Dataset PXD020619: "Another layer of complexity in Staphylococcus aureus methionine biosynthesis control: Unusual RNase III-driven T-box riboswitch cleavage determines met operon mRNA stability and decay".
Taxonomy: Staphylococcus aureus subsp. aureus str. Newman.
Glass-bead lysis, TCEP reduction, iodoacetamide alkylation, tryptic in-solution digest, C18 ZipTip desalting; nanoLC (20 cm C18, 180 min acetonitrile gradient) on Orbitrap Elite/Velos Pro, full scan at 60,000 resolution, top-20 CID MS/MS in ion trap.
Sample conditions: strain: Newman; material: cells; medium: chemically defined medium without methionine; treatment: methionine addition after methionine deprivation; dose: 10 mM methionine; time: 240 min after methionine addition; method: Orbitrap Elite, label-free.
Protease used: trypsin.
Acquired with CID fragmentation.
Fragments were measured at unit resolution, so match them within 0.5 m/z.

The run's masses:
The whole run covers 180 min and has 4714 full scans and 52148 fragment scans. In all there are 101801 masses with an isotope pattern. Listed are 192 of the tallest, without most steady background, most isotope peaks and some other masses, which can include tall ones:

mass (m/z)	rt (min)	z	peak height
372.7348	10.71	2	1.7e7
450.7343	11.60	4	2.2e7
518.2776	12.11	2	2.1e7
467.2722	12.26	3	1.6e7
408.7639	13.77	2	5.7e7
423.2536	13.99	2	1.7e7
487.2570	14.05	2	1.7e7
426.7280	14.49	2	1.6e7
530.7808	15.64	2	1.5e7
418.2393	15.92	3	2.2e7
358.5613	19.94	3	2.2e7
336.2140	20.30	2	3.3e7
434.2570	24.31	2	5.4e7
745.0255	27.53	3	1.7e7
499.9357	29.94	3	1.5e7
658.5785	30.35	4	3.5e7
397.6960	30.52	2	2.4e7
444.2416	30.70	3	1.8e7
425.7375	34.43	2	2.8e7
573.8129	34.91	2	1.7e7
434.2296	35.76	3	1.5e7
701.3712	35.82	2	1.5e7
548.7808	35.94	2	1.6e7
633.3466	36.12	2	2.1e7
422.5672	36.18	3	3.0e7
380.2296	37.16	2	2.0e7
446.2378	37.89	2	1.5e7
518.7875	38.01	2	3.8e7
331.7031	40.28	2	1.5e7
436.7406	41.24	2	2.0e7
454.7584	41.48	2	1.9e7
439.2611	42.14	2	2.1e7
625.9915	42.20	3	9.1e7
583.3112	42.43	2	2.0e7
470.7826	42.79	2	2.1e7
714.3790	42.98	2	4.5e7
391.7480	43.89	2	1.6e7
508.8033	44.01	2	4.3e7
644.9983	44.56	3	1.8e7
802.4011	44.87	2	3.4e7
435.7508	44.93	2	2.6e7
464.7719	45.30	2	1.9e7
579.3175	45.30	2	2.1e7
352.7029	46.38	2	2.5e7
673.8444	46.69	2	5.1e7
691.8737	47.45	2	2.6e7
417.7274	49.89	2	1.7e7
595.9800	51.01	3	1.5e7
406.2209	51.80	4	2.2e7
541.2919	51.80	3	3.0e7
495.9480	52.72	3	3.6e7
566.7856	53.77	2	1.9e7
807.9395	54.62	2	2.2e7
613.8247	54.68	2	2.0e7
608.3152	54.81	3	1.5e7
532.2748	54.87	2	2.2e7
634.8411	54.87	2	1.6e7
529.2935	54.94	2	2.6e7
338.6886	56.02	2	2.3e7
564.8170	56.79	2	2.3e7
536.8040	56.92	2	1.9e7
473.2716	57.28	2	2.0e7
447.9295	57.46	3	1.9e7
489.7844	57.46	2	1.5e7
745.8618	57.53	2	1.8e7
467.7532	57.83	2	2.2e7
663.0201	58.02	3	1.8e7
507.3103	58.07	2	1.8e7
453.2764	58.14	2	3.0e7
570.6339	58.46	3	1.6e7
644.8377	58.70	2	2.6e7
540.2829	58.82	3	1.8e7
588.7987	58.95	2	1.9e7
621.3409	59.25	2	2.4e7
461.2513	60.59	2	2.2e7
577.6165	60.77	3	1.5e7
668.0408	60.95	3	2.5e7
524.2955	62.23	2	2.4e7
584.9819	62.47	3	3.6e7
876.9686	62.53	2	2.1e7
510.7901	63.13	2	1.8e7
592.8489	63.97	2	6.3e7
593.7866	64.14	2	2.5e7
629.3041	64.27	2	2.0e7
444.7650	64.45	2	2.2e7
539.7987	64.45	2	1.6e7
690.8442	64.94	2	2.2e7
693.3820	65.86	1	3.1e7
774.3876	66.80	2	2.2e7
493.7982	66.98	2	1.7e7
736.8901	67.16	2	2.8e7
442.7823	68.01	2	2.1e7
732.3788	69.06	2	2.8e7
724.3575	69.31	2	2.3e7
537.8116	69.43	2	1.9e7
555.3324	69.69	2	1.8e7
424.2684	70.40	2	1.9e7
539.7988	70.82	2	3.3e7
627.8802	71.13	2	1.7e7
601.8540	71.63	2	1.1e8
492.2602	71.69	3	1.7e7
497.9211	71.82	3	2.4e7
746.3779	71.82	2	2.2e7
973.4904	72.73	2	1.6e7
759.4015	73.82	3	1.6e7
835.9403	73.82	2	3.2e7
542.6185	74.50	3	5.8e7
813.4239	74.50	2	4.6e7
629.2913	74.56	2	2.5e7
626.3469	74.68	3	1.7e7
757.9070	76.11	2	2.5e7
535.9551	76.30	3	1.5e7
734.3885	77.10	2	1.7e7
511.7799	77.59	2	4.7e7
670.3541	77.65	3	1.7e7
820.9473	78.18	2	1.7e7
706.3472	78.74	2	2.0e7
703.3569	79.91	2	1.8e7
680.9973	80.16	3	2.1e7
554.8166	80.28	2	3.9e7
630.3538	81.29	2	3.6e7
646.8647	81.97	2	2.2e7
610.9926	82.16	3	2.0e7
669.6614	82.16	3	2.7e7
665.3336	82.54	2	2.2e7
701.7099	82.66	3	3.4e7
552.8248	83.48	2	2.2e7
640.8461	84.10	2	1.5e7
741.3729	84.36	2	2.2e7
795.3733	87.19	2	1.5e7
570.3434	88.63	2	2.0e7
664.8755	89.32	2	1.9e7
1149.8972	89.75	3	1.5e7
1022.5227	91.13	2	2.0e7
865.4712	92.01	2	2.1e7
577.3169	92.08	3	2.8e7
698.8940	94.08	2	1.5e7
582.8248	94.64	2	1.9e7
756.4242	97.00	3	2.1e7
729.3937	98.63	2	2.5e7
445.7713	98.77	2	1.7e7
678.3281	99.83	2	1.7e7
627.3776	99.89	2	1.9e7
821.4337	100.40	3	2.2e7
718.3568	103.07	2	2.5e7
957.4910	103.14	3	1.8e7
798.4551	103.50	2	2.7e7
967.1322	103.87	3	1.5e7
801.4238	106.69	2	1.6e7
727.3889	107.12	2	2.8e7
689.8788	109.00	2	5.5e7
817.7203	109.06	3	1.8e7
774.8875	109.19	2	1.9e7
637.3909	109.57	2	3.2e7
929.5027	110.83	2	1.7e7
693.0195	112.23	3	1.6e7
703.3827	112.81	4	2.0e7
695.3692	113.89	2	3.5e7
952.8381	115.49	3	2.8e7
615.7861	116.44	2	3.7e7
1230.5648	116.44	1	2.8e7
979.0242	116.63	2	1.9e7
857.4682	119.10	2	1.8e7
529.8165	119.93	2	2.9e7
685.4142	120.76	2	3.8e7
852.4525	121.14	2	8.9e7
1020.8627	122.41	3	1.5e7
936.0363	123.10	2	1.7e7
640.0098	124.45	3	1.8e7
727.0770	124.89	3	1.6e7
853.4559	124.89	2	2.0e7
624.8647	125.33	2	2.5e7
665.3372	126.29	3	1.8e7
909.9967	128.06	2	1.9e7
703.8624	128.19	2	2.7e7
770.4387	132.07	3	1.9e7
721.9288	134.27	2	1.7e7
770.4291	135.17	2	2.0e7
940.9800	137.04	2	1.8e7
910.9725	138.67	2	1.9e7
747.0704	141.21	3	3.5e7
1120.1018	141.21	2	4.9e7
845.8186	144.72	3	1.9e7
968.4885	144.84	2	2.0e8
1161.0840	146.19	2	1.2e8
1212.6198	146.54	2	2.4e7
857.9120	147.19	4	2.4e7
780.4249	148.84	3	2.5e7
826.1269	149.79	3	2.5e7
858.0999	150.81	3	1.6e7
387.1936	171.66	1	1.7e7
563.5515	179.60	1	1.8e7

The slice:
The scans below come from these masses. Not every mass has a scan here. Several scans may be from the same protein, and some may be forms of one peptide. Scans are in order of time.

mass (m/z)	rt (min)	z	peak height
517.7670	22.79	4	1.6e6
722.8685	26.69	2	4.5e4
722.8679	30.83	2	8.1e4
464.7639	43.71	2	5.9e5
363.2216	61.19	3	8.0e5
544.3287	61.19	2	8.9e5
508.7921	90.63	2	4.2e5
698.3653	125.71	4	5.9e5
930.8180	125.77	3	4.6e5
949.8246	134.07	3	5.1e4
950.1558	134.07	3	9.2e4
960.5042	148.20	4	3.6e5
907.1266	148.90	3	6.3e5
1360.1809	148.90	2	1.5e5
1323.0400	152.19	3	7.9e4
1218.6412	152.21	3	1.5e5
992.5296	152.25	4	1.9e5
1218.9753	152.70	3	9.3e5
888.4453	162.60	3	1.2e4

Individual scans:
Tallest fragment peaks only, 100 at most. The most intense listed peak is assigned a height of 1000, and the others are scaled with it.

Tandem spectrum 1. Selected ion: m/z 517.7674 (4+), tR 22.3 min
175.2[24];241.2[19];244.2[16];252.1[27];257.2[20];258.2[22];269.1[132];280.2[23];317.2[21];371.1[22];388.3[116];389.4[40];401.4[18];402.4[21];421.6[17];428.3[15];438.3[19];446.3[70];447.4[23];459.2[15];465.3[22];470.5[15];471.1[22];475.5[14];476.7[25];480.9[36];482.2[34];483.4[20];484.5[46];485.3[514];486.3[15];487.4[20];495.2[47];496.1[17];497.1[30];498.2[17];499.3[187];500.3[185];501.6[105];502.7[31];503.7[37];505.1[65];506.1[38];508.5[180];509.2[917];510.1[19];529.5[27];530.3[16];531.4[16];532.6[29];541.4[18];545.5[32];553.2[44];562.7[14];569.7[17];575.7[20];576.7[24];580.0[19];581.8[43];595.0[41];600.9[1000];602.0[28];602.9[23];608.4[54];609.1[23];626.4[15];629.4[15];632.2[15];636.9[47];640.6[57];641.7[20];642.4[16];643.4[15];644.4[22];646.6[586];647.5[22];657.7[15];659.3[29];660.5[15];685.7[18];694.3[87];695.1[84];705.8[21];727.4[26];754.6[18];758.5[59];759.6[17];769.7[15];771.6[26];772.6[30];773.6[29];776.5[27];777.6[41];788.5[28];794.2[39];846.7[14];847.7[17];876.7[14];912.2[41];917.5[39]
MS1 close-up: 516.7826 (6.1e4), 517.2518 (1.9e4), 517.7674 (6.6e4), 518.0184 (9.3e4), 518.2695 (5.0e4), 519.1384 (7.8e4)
Proposed peptide: MHGGVAKDNLKEENVEAVK, probability 99%
Source protein: Formate--tetrahydrofolate ligase (fhs, A6QHR5)
Peak labels:
ion	m/z
y(3)	317.2
y(4)	446.3
y(6)	659.3
y(7)	788.5
y(8)	917.5
y(11)^2	636.9
y(12)^2	694.3
y(13)^2	758.5
y(17)^3	600.9
y(18)^3	646.6
b(2)	269.1
b(5)	482.2
b(6)	553.2
b(14)^3	508.5
y(4)+i	447.4

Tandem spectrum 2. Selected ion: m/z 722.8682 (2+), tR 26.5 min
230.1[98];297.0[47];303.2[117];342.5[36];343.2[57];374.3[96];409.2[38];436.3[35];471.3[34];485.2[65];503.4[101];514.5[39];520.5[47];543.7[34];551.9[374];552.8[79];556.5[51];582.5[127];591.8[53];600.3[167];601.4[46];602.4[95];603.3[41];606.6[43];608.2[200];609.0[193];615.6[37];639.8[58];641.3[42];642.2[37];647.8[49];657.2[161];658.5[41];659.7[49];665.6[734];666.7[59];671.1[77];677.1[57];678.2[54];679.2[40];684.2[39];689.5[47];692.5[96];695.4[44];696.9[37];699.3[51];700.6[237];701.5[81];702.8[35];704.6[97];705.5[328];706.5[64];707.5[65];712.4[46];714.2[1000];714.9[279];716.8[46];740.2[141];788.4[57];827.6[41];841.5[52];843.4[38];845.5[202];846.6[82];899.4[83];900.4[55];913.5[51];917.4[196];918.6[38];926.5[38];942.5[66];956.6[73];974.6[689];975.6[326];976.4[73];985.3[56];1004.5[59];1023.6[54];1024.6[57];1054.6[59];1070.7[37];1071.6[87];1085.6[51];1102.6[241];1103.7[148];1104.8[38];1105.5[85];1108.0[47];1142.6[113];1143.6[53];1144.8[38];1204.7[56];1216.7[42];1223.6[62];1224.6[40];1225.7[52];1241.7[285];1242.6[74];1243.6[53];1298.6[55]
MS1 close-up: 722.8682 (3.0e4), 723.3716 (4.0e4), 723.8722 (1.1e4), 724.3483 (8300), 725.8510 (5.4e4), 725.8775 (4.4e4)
Proposed peptide: no peptide assigned

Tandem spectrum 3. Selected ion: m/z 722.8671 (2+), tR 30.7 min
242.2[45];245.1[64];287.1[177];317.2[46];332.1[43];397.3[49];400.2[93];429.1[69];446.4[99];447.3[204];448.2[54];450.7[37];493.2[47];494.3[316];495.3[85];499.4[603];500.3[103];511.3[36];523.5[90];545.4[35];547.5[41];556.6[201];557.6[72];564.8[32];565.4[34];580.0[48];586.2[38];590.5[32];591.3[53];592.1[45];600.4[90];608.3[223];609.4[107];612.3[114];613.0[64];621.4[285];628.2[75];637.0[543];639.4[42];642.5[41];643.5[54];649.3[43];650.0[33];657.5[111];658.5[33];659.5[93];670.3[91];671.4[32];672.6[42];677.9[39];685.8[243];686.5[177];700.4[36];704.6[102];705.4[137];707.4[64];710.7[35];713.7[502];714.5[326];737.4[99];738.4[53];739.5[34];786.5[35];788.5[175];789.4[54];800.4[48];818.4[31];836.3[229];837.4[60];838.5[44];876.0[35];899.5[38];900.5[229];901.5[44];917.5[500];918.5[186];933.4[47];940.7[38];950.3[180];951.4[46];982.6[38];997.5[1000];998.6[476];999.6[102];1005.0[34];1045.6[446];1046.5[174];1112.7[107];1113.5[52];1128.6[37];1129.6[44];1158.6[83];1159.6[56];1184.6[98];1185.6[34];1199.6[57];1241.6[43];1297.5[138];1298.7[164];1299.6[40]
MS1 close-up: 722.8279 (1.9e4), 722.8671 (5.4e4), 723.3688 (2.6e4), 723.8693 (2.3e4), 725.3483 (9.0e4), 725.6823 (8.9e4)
Relative to scan 1, the neutral mass is about 623.32 Da lighter. Shared peaks include scan 1's y(3), y(4), y(6), y(7), y(8) and y(11)^2.
Proposed peptide: D[Carbamidomethyl]NLKEENVEAVK, probability 55%; or [Carbamidomethyl]-DNLKEENVEAVK, probability 30%
Source protein: Formate--tetrahydrofolate ligase (fhs, A6QHR5)
Peak labels for the first candidate:
ion	m/z
y(3)	317.2
y(4)	446.4
y(5)	545.4
y(6)	659.5
y(7)	788.5
y(8)	917.5
y(9)	1045.6
y(9)^2	523.5
y(10)	1158.6
y(11)^2	637.0
b(2)	287.1
b(3)	400.2
b(6)	786.5
b(9)	1128.6
b(10)	1199.6
b(10)^2	600.4
b(11)	1298.7
y(6)-NH3	642.5
y(8)-H2O	899.5
b(4)-NH3	511.3
b(5)-H2O	639.4
b(7) or y(8)-NH3	900.5
precursor-H2O^2	713.7
y(7)+i	789.4
y(8)+i	918.5
y(9)+i	1046.5
y(10)+i	1159.6
b(11)+i	1299.6

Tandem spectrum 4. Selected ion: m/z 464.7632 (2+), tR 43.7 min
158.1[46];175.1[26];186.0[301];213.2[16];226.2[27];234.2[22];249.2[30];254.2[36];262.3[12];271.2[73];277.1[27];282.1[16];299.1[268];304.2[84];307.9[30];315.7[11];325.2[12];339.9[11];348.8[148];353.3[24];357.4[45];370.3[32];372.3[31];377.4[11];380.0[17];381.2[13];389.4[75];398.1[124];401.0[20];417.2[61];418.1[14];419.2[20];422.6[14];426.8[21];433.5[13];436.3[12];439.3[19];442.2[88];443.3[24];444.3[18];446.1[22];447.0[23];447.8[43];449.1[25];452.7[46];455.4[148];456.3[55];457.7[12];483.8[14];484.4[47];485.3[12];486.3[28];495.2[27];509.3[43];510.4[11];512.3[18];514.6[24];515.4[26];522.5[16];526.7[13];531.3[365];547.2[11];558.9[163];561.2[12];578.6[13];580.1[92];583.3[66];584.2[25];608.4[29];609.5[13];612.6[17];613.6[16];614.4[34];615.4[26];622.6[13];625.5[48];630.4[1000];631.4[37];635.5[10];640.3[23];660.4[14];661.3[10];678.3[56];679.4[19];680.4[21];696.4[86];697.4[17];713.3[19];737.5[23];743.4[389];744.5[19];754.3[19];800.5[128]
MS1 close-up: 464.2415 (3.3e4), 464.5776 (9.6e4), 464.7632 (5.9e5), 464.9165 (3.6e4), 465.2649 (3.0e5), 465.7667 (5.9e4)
Proposed peptide: [Carbamidomethyl]-AGIVNLER, probability 80%; or something unlisted, probability 20%
Source protein: Formate--tetrahydrofolate ligase (fhs, A6QHR5), if the peptide is right
Peak labels:
ion	m/z
y(1)	175.1
y(2)	304.2
y(3)	417.2
y(4)	531.3
y(5)	630.4
y(6)	743.4
y(7)	800.5
b(2)	186.0
b(3)	299.1
b(4)	398.1
b(6)	625.5
b(5)-NH3	495.2
b(6)-NH3	608.4
a(3)	271.2
y(3)+i	418.1
b(6)-NH3+i	609.5
y(5)+i	631.4
y(6)+i	744.5

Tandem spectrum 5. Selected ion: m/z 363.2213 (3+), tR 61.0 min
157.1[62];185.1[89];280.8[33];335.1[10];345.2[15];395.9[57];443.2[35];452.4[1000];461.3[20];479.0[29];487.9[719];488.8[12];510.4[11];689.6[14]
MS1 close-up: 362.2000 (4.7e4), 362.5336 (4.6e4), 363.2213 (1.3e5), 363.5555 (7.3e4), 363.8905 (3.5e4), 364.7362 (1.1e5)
Proposed peptide: IALTEVWKK, probability 99%
Source protein: Formate--tetrahydrofolate ligase (fhs, A6QHR5)
Peak labels:
ion	m/z
y(3)	461.3
y(4)^2	280.8
y(6)^2	395.9
y(7)^2	452.4
y(8)^2	487.9
b(2)	185.1
y(8)-H2O^2	479.0
a(2)	157.1

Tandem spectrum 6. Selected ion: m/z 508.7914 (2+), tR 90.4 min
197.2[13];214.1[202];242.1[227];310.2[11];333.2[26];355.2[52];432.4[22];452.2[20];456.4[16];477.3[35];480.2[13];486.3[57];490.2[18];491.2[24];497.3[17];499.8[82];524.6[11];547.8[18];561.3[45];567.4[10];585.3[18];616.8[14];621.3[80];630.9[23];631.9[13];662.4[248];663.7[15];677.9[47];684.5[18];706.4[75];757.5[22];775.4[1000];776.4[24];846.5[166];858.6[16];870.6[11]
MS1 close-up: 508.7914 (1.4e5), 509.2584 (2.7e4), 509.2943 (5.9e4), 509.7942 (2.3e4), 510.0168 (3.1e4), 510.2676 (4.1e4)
Proposed peptide: [Carbamidomethyl]-IALTEVWK, probability 60%; or something unlisted, probability 40%
Source protein: Formate--tetrahydrofolate ligase (fhs, A6QHR5), if the peptide is right
Peak labels:
ion	m/z
y(2)	333.2
y(3)	432.4
y(4)	561.3
y(5)	662.4
y(6)	775.4
y(7)	846.5
b(2)	242.1
b(3)	355.2
b(5)	585.3
y(6)-H2O	757.5
a(2)	214.1
precursor-H2O^2	499.8
y(6)+i	776.4

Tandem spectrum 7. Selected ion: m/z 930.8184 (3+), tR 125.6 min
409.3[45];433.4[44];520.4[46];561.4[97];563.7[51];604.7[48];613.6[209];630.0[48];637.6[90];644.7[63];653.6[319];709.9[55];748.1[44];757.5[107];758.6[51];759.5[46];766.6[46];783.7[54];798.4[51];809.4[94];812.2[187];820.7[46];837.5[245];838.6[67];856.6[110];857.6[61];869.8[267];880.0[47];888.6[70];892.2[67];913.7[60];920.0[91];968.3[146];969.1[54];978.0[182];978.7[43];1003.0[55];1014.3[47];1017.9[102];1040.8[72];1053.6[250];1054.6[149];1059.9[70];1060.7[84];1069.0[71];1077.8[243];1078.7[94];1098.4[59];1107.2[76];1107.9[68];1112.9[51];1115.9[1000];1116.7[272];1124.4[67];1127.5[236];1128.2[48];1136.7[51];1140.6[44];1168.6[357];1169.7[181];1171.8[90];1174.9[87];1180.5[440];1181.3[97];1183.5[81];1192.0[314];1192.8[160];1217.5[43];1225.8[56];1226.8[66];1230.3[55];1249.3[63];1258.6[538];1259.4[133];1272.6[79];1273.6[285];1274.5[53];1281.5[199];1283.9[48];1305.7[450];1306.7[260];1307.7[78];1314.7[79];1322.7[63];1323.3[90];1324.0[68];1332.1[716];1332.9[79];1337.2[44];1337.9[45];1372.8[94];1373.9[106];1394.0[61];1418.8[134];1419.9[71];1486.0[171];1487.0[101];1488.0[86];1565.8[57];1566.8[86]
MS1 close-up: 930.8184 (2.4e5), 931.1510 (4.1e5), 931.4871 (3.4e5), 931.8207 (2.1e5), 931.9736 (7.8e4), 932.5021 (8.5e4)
Proposed peptide: KFGVEPVVAINAFIHDTDAEVEYVK, probability 99%
Source protein: Formate--tetrahydrofolate ligase (fhs, A6QHR5)
Peak labels:
ion	m/z
y(3)	409.3
y(6)	766.6
y(7)	837.5
y(9)	1053.6
y(10)	1168.6
y(11)	1305.7
y(11)^2	653.6
y(12)	1418.8
y(12)^2	709.9
y(13)	1565.8
y(18)^2	1017.9
y(20)^2	1115.9
y(21)^2	1180.5
y(23)^2	1258.6
y(24)^2	1332.1
b(5)	561.4
b(7)	757.5
b(8)	856.6
b(10)	1040.8
b(12)	1225.8
b(12)^2	613.6
b(13)	1372.8
b(14)	1486.0
b(15)^2	812.2
b(16)^2	869.8
b(17)^2	920.0
b(18)^2	978.0
b(20)^2	1077.8
b(21)^2	1127.5
b(22)^2	1192.0
b(23)^2	1273.6
b(11)-H2O	1136.7
b(7)+i	758.6
b(8)+i	857.6
y(9)+i	1054.6
y(10)+i	1169.7
y(11)+i	1306.7
y(12)+i	1419.9
b(14)+i	1487.0

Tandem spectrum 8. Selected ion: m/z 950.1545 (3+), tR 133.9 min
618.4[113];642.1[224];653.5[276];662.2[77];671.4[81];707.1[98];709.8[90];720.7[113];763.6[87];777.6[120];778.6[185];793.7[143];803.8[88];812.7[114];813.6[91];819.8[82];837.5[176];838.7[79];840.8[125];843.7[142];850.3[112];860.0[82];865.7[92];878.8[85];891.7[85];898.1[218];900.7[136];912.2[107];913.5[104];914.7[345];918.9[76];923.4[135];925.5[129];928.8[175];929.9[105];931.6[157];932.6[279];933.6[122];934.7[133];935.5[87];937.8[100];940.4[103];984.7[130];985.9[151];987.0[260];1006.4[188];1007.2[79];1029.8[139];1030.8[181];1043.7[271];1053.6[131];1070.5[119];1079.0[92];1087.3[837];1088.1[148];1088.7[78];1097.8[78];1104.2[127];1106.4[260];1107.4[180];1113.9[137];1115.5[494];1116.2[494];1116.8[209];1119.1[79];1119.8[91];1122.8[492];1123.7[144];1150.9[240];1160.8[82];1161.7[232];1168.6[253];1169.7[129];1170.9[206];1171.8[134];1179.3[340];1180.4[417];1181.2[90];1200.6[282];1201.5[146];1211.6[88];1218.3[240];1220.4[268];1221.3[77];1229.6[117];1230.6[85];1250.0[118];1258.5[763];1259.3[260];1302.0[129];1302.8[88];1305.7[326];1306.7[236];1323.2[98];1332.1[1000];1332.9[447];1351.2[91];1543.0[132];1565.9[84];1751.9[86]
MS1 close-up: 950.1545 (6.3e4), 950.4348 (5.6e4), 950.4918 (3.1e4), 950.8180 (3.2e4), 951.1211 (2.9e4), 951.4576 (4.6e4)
Relative to scan 7, the neutral mass is about 58.01 Da heavier. The peaks in common include that scan's y(9), y(10), y(11), y(13), y(20)^2, y(21)^2, y(23)^2 and y(24)^2. Shifted by that mass: that scan's b(8) to 914.7.
Proposed peptide: K[Carboxymethyl]FGVEPVVAINAFIHDTDAEVEYVK, probability 75%; or something unlisted, probability 25%
Source protein: Formate--tetrahydrofolate ligase (fhs, A6QHR5), if the peptide is right
Peak labels:
ion	m/z
y(7)	837.5
y(9)	1053.6
y(10)	1168.6
y(11)	1305.7
y(13)	1565.9
y(16)^2	932.6
y(20)^2	1115.5
y(21)^2	1180.4
y(23)^2	1258.5
y(24)^2	1332.1
b(8)	914.7
b(20)-H2O^2	1097.8
y(7)+i	838.7
y(10)+i	1169.7
y(11)+i	1306.7

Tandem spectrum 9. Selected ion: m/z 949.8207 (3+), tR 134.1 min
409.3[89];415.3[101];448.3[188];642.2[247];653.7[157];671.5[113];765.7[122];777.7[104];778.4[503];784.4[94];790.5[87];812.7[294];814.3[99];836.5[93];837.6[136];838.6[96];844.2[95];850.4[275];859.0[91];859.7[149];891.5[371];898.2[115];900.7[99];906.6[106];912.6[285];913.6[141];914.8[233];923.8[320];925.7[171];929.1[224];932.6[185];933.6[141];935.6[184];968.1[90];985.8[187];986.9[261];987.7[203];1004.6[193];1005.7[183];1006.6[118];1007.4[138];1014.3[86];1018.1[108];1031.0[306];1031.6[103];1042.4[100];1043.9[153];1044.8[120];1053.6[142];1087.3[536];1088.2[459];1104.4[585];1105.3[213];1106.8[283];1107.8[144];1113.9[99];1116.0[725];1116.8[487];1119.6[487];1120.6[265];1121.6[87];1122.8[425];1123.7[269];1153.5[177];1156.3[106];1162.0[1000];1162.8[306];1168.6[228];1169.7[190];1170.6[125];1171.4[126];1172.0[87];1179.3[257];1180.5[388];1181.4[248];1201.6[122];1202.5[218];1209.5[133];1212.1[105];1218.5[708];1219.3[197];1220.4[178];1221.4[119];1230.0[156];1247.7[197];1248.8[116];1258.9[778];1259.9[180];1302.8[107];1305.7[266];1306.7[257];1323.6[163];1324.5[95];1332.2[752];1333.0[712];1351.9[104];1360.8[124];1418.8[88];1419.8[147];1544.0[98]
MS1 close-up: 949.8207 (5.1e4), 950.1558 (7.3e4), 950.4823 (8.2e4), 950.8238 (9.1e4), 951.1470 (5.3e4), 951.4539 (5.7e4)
Proposed peptide: [Carbamidomethyl]-KFGVEPVVAINAFIHDTDAEVEYVK, probability 45%; or K[Carbamidomethyl]FGVEPVVAINAFIHDTDAEVEYVK, probability 15%; or something unlisted, probability 40%
Source protein: Formate--tetrahydrofolate ligase (fhs, A6QHR5), if the peptide is right
Peak labels for the first candidate:
ion	m/z
y(3)	409.3
y(7)	837.6
y(9)	1053.6
y(10)	1168.6
y(11)	1305.7
y(12)	1418.8
y(16)^2	932.6
y(17)^2	968.1
y(20)^2	1116.0
y(21)^2	1180.5
b(12)^2	642.2
b(16)^2	898.2
y(10)+i	1169.7
y(11)+i	1306.7

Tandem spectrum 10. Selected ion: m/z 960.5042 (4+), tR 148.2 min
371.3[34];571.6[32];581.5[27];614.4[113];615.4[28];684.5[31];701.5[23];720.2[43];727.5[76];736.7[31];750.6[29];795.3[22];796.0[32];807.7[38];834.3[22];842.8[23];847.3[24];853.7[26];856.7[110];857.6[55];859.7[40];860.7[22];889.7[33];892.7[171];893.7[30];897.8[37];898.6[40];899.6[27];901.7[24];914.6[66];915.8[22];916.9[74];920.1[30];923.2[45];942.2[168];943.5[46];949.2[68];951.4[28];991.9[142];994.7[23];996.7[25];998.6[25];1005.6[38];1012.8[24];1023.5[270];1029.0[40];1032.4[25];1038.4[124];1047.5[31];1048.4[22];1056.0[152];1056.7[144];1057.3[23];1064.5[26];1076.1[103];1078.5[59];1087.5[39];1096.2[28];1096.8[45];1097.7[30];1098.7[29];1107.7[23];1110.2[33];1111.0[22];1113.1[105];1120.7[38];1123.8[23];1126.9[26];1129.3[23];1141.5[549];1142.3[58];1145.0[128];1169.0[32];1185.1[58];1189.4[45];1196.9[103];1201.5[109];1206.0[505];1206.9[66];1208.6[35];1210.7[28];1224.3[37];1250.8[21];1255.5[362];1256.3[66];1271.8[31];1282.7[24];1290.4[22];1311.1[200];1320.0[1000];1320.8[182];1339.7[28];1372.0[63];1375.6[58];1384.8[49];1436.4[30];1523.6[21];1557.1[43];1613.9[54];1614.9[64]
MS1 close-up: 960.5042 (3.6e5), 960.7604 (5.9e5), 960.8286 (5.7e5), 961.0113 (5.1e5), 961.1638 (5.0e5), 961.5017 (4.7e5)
Proposed peptide: GGKGGVDLANEVLEVIDQPNSFKPLYELELPLEQK, probability 99%
Source protein: Formate--tetrahydrofolate ligase (fhs, A6QHR5)
Peak labels:
ion	m/z
y(5)	614.4
y(7)	856.7
y(19)^2	1145.0
y(20)^2	1201.5
y(21)^2	1250.8
b(8)	684.5
b(11)	998.6
b(13)	1210.7
b(14)	1339.7
b(22)^2	1120.7
b(30)^3	1076.1
y(34)-H2O^3	1255.5
y(24)-H2O^3 or y(24)-NH3^3	942.2
b(29)^3 or b(21)-H2O^2	1038.4
y(5)+i	615.4
y(7)+i	857.6

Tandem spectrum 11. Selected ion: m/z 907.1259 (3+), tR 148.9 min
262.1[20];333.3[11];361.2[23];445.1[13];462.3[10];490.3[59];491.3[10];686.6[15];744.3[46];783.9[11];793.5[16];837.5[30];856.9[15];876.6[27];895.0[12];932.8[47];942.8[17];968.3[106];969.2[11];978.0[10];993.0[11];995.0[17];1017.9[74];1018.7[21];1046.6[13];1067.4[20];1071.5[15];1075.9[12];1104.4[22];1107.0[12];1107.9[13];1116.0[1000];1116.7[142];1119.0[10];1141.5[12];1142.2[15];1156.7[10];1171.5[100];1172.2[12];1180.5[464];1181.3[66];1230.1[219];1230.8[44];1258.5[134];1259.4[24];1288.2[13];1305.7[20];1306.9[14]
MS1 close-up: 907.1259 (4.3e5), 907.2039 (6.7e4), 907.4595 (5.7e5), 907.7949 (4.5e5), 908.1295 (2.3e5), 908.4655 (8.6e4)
Against scan 7, the neutral mass is about 71.08 Da lighter. The peaks in common include scan 7's y(7), y(11), y(18)^2, y(20)^2, y(21)^2 and y(23)^2. Shifted by that mass: scan 7's b(5) to 490.3 (b(4) here).
Proposed peptide: [Carbamidomethyl]-FGVEPVVAINAFIHDTDAEVEYVK, probability 85%; or something unlisted, probability 15%
Source protein: Formate--tetrahydrofolate ligase (fhs, A6QHR5)
Peak labels:
ion	m/z
y(7)	837.5
y(11)	1305.7
y(16)^2	932.8
y(17)^2	968.3
y(18)^2	1017.9
y(19)^2	1067.4
y(20)^2	1116.0
y(20)^3	744.3
y(21)^2	1180.5
y(22)^2	1230.1
y(23)^2	1258.5
b(3)	361.2
b(4)	490.3
y(21)-H2O^2 or y(21)-NH3^2	1171.5
b(4)+i	491.3
y(11)+i	1306.9

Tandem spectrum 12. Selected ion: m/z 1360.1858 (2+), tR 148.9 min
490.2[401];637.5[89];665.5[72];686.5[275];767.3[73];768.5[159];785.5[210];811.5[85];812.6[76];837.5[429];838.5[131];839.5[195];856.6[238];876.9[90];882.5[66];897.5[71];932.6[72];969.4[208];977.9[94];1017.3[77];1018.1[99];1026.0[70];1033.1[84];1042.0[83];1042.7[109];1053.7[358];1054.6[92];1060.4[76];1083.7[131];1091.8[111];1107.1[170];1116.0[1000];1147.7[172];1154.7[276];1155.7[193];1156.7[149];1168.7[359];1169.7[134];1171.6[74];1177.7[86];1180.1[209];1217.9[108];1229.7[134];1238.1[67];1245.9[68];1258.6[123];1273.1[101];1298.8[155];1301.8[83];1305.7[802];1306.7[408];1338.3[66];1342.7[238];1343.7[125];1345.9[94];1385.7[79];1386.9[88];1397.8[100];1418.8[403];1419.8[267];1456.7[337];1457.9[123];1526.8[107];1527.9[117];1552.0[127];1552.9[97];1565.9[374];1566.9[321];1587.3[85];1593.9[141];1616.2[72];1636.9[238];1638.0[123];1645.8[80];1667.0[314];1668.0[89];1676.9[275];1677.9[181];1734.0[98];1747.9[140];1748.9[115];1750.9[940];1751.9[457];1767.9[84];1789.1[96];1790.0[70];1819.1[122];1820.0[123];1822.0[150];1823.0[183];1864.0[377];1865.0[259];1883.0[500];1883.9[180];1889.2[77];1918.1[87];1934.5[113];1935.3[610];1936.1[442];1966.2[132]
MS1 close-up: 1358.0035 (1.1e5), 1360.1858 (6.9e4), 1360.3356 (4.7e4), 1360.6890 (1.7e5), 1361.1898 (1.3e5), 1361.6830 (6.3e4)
Proposed peptide: [Carbamidomethyl]-FGVEPVVAINAFIHDTDAEVEYVK, probability 35%; or something unlisted, probability 65%
Source protein: Formate--tetrahydrofolate ligase (fhs, A6QHR5), if the peptide is right
Peak labels:
ion	m/z
y(5)	637.5
y(7)	837.5
y(9)	1053.7
y(10)	1168.7
y(11)	1305.7
y(12)	1418.8
y(13)	1565.9
y(14)	1636.9
y(15)	1750.9
y(16)	1864.0
y(16)^2	932.6
y(17)	1935.3
y(20)^2	1116.0
y(21)^2	1180.1
b(4)	490.2
b(6)	686.5
b(7)	785.5
b(8)	856.6
b(10)	1083.7
b(11)	1154.7
b(12)	1301.8
b(14)	1552.0
b(15)	1667.0
b(16)	1767.9
b(17)	1883.0
b(20)^2	1091.8
b(13)-NH3	1397.8
a(13)	1386.9
y(9)+i	1054.6
b(11)+i	1155.7
y(10)+i	1169.7
y(11)+i	1306.7
y(12)+i	1419.8
b(14)+i	1552.9
y(13)+i	1566.9
y(14)+i	1638.0
b(15)+i	1668.0
y(15)+i	1751.9
b(17)+i	1883.9
y(17)+i	1936.1

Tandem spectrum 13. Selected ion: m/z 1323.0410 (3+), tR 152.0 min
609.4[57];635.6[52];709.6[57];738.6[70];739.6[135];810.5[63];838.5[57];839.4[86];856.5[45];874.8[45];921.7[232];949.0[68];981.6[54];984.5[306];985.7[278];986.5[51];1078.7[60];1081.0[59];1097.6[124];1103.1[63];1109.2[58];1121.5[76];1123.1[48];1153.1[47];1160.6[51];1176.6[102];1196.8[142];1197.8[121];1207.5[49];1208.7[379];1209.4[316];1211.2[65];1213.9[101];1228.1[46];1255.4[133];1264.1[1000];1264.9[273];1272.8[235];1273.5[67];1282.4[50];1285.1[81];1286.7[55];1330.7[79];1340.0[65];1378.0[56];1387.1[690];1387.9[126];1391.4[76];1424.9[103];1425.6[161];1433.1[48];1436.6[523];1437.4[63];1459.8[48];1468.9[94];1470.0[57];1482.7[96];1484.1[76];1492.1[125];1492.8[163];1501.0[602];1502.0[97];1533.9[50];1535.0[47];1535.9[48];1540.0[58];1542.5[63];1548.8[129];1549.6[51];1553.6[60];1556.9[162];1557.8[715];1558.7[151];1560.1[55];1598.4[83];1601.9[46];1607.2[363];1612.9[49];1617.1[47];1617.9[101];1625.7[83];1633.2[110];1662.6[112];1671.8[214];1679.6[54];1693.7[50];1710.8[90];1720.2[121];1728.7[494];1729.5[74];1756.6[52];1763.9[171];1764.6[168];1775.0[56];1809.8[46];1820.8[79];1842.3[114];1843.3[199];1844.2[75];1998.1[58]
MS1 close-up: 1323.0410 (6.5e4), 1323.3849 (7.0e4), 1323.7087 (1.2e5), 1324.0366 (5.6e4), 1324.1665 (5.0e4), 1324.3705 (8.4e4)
Proposed peptide: GGVDLANEVLEVIDQPNSFKPLYELELPLEQKIEK, probability 90%
Source protein: Formate--tetrahydrofolate ligase (fhs, A6QHR5)
Peak labels:
ion	m/z
y(8)	984.5
y(11)	1340.0
y(12)	1468.9
y(15)	1842.3
y(15)^2	921.7
y(20)^2	1208.7
y(26)^2	1556.9
y(31)^3	1213.9
y(33)^3	1285.1
b(12)	1196.8
b(14)	1424.9
b(17)	1763.9
b(19)	1998.1
b(7)-H2O	609.4
b(15)-NH3	1535.9
y(9) or b(11)	1097.6
b(12)+i	1197.8
y(12)+i	1470.0

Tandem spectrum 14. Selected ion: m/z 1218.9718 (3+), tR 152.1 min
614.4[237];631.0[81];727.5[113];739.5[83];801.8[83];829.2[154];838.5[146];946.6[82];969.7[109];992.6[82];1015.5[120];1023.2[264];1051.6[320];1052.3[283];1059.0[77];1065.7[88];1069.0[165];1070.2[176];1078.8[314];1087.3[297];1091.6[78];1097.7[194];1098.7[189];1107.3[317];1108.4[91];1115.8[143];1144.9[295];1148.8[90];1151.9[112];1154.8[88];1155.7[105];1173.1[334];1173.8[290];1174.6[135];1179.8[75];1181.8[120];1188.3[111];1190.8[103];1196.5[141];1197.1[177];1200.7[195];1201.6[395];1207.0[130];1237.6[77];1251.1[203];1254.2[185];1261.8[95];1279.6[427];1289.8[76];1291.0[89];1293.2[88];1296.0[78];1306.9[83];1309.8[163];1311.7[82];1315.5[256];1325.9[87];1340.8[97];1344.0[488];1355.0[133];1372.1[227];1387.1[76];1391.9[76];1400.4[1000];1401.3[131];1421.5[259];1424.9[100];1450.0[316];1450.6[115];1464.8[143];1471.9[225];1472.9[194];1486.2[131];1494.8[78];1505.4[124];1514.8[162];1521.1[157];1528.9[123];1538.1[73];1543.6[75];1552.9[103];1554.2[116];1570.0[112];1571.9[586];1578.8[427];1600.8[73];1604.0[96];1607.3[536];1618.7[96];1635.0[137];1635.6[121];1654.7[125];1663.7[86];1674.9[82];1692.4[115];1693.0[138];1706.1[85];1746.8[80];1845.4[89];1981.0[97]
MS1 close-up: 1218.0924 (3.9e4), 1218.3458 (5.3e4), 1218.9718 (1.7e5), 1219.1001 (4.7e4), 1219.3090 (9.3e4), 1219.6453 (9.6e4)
Relative to scan 13, this peptide measures about 312.21 Da lighter. Recurring here: scan 13's b(12) and b(14). Shifted by that mass, divided by the ion's charge: scan 13's y(20)^2 to 1052.3 (y(17)^2 here).
Proposed peptide: GGVDLANEVLEVIDQPNSFK[Carboxymethyl]PLYELELPLEQK, probability 70%; or something unlisted, probability 30%
Source protein: Formate--tetrahydrofolate ligase (fhs, A6QHR5), if the peptide is right
Peak labels:
ion	m/z
y(5)	614.4
y(6)	727.5
y(8)	969.7
y(10)	1261.8
y(12)	1471.9
y(15)^2	946.6
y(17)^2	1052.3
y(19)^2	1173.8
y(24)^2	1450.0
y(25)^2	1514.8
y(26)^2	1571.9
y(27)^2	1607.3
b(11)	1097.7
b(12)	1196.5
b(13)	1309.8
b(14)	1424.9
b(15)	1552.9
b(25)^2	1400.4
b(26)^2	1464.8
b(27)^2	1521.1
b(28)^2	1570.0
y(18)-H2O^2	1107.3
b(12)-NH3	1179.8
b(17)-NH3	1746.8
y(7)-H2O or b(9)-NH3	838.5
y(21)^2 or b(23)^2	1279.6
b(24)^2 or y(22)^2	1344.0
y(12)+i	1472.9

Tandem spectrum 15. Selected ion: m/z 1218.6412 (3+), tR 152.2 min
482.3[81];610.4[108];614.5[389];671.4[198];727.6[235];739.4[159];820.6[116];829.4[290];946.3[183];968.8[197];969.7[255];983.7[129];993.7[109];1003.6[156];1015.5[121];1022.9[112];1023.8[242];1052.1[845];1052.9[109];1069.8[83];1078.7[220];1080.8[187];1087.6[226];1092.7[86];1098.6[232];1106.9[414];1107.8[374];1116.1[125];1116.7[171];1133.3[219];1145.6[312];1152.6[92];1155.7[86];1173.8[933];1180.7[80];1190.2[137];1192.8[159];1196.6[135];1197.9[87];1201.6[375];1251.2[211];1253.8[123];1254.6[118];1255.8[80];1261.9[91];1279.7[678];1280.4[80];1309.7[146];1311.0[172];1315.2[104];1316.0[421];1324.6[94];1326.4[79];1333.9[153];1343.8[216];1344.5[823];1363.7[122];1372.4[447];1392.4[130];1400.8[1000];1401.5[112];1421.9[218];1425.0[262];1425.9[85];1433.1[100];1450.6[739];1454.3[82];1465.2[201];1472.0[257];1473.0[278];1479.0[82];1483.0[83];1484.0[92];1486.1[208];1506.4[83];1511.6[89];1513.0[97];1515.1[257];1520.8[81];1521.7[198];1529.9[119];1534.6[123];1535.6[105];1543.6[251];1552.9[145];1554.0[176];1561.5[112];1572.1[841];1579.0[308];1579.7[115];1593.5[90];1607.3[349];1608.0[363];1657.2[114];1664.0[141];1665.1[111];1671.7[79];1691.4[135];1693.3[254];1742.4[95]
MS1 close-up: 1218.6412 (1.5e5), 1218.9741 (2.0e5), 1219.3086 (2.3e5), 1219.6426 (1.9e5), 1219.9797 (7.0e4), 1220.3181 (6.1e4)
Proposed peptide: GGVDLANEVLEVIDQPNSFK[Carbamidomethyl]PLYELELPLEQK, probability 35%; or something unlisted, probability 65%
Source protein: Formate--tetrahydrofolate ligase (fhs, A6QHR5), if the peptide is right
Peak labels:
ion	m/z
y(5)	614.5
y(6)	727.6
y(8)	969.7
y(9)	1098.6
y(10)	1261.9
y(12)	1472.0
y(13)	1657.2
y(15)^2	946.3
y(18)^2	1116.1
y(21)^2	1279.7
y(27)^2	1607.3
b(12)	1196.6
b(13)	1309.7
b(14)	1425.0
b(15)	1552.9
b(7)-NH3	610.4
b(8)-NH3	739.4
b(14)+i	1425.9
y(12)+i	1473.0

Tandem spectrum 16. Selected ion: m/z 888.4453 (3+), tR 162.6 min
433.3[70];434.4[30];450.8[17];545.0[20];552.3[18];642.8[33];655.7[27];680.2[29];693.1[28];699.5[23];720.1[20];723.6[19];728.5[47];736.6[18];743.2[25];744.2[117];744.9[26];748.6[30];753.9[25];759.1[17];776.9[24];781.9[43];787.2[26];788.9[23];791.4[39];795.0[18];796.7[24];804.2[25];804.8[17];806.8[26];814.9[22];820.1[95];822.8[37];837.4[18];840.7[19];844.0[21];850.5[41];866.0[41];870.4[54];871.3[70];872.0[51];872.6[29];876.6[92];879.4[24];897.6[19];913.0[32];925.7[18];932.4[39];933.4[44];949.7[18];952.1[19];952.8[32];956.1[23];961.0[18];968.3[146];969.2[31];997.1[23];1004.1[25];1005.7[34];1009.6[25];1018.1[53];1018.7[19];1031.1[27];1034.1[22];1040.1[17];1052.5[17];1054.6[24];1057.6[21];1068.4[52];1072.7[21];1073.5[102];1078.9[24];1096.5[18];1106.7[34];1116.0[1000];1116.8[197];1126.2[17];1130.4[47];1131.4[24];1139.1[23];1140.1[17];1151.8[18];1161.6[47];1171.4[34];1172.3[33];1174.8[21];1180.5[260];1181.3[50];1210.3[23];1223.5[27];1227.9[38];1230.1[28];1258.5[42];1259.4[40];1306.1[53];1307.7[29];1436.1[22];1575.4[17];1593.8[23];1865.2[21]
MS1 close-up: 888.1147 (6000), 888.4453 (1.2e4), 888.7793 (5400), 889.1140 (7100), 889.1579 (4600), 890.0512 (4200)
Against scan 11, the neutral mass is about 56.04 Da lighter. Recurring here: that scan's y(17)^2, y(18)^2, y(20)^2, y(21)^2 and y(22)^2.
Proposed peptide: FGVEPVVAIN[Deamidated]AFIHDTDAEVEYVK, probability 85%; or something unlisted, probability 15%
Source protein: Formate--tetrahydrofolate ligase (fhs, A6QHR5)
Peak labels:
ion	m/z
y(15)^2	876.6
y(16)	1865.2
y(17)^2	968.3
y(18)^2	1018.1
y(20)^2	1116.0
y(21)^2	1180.5
y(22)^2	1230.1
b(4)	433.3
b(7)	728.5
b(13)^2	680.2

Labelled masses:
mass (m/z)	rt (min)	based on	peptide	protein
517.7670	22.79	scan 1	MHGGVAKDNLKEENVEAVK	fhs
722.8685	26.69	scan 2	not assigned	-
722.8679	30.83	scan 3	D[Carbamidomethyl]NLKEENVEAVK (site uncertain)	fhs
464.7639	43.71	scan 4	[Carbamidomethyl]-AGIVNLER (uncertain)	fhs, if the peptide is right
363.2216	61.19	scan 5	IALTEVWKK	fhs
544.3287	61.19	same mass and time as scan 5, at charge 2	IALTEVWKK	fhs
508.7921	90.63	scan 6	[Carbamidomethyl]-IALTEVWK (uncertain)	fhs, if the peptide is right
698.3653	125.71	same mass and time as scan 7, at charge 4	KFGVEPVVAINAFIHDTDAEVEYVK	fhs
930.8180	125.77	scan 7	KFGVEPVVAINAFIHDTDAEVEYVK	fhs
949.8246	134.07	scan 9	[Carbamidomethyl]-KFGVEPVVAINAFIHDTDAEVEYVK (only a guess)	fhs, if the peptide is right
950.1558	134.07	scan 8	K[Carboxymethyl]FGVEPVVAINAFIHDTDAEVEYVK (uncertain)	fhs, if the peptide is right
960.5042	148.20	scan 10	GGKGGVDLANEVLEVIDQPNSFKPLYELELPLEQK	fhs
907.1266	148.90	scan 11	[Carbamidomethyl]-FGVEPVVAINAFIHDTDAEVEYVK	fhs
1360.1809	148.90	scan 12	[Carbamidomethyl]-FGVEPVVAINAFIHDTDAEVEYVK (only a guess)	fhs, if the peptide is right
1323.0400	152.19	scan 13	GGVDLANEVLEVIDQPNSFKPLYELELPLEQKIEK	fhs
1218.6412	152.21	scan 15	GGVDLANEVLEVIDQPNSFK[Carbamidomethyl]PLYELELPLEQK (only a guess)	fhs, if the peptide is right
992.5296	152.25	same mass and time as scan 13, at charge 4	GGVDLANEVLEVIDQPNSFKPLYELELPLEQKIEK	fhs
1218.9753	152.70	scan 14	GGVDLANEVLEVIDQPNSFK[Carboxymethyl]PLYELELPLEQK (uncertain)	fhs, if the peptide is right
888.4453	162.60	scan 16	FGVEPVVAIN[Deamidated]AFIHDTDAEVEYVK	fhs

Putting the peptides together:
- Scans 1, 3, 5, 7, 10, 11, 13 and 16: 7 peptides of Formate--tetrahydrofolate ligase (fhs, A6QHR5). These scans cover residues 336-354, 369-393 and 403-449 of its 555 residues. Scans 4, 6, 8, 9, 12, 14 and 15 may belong here too.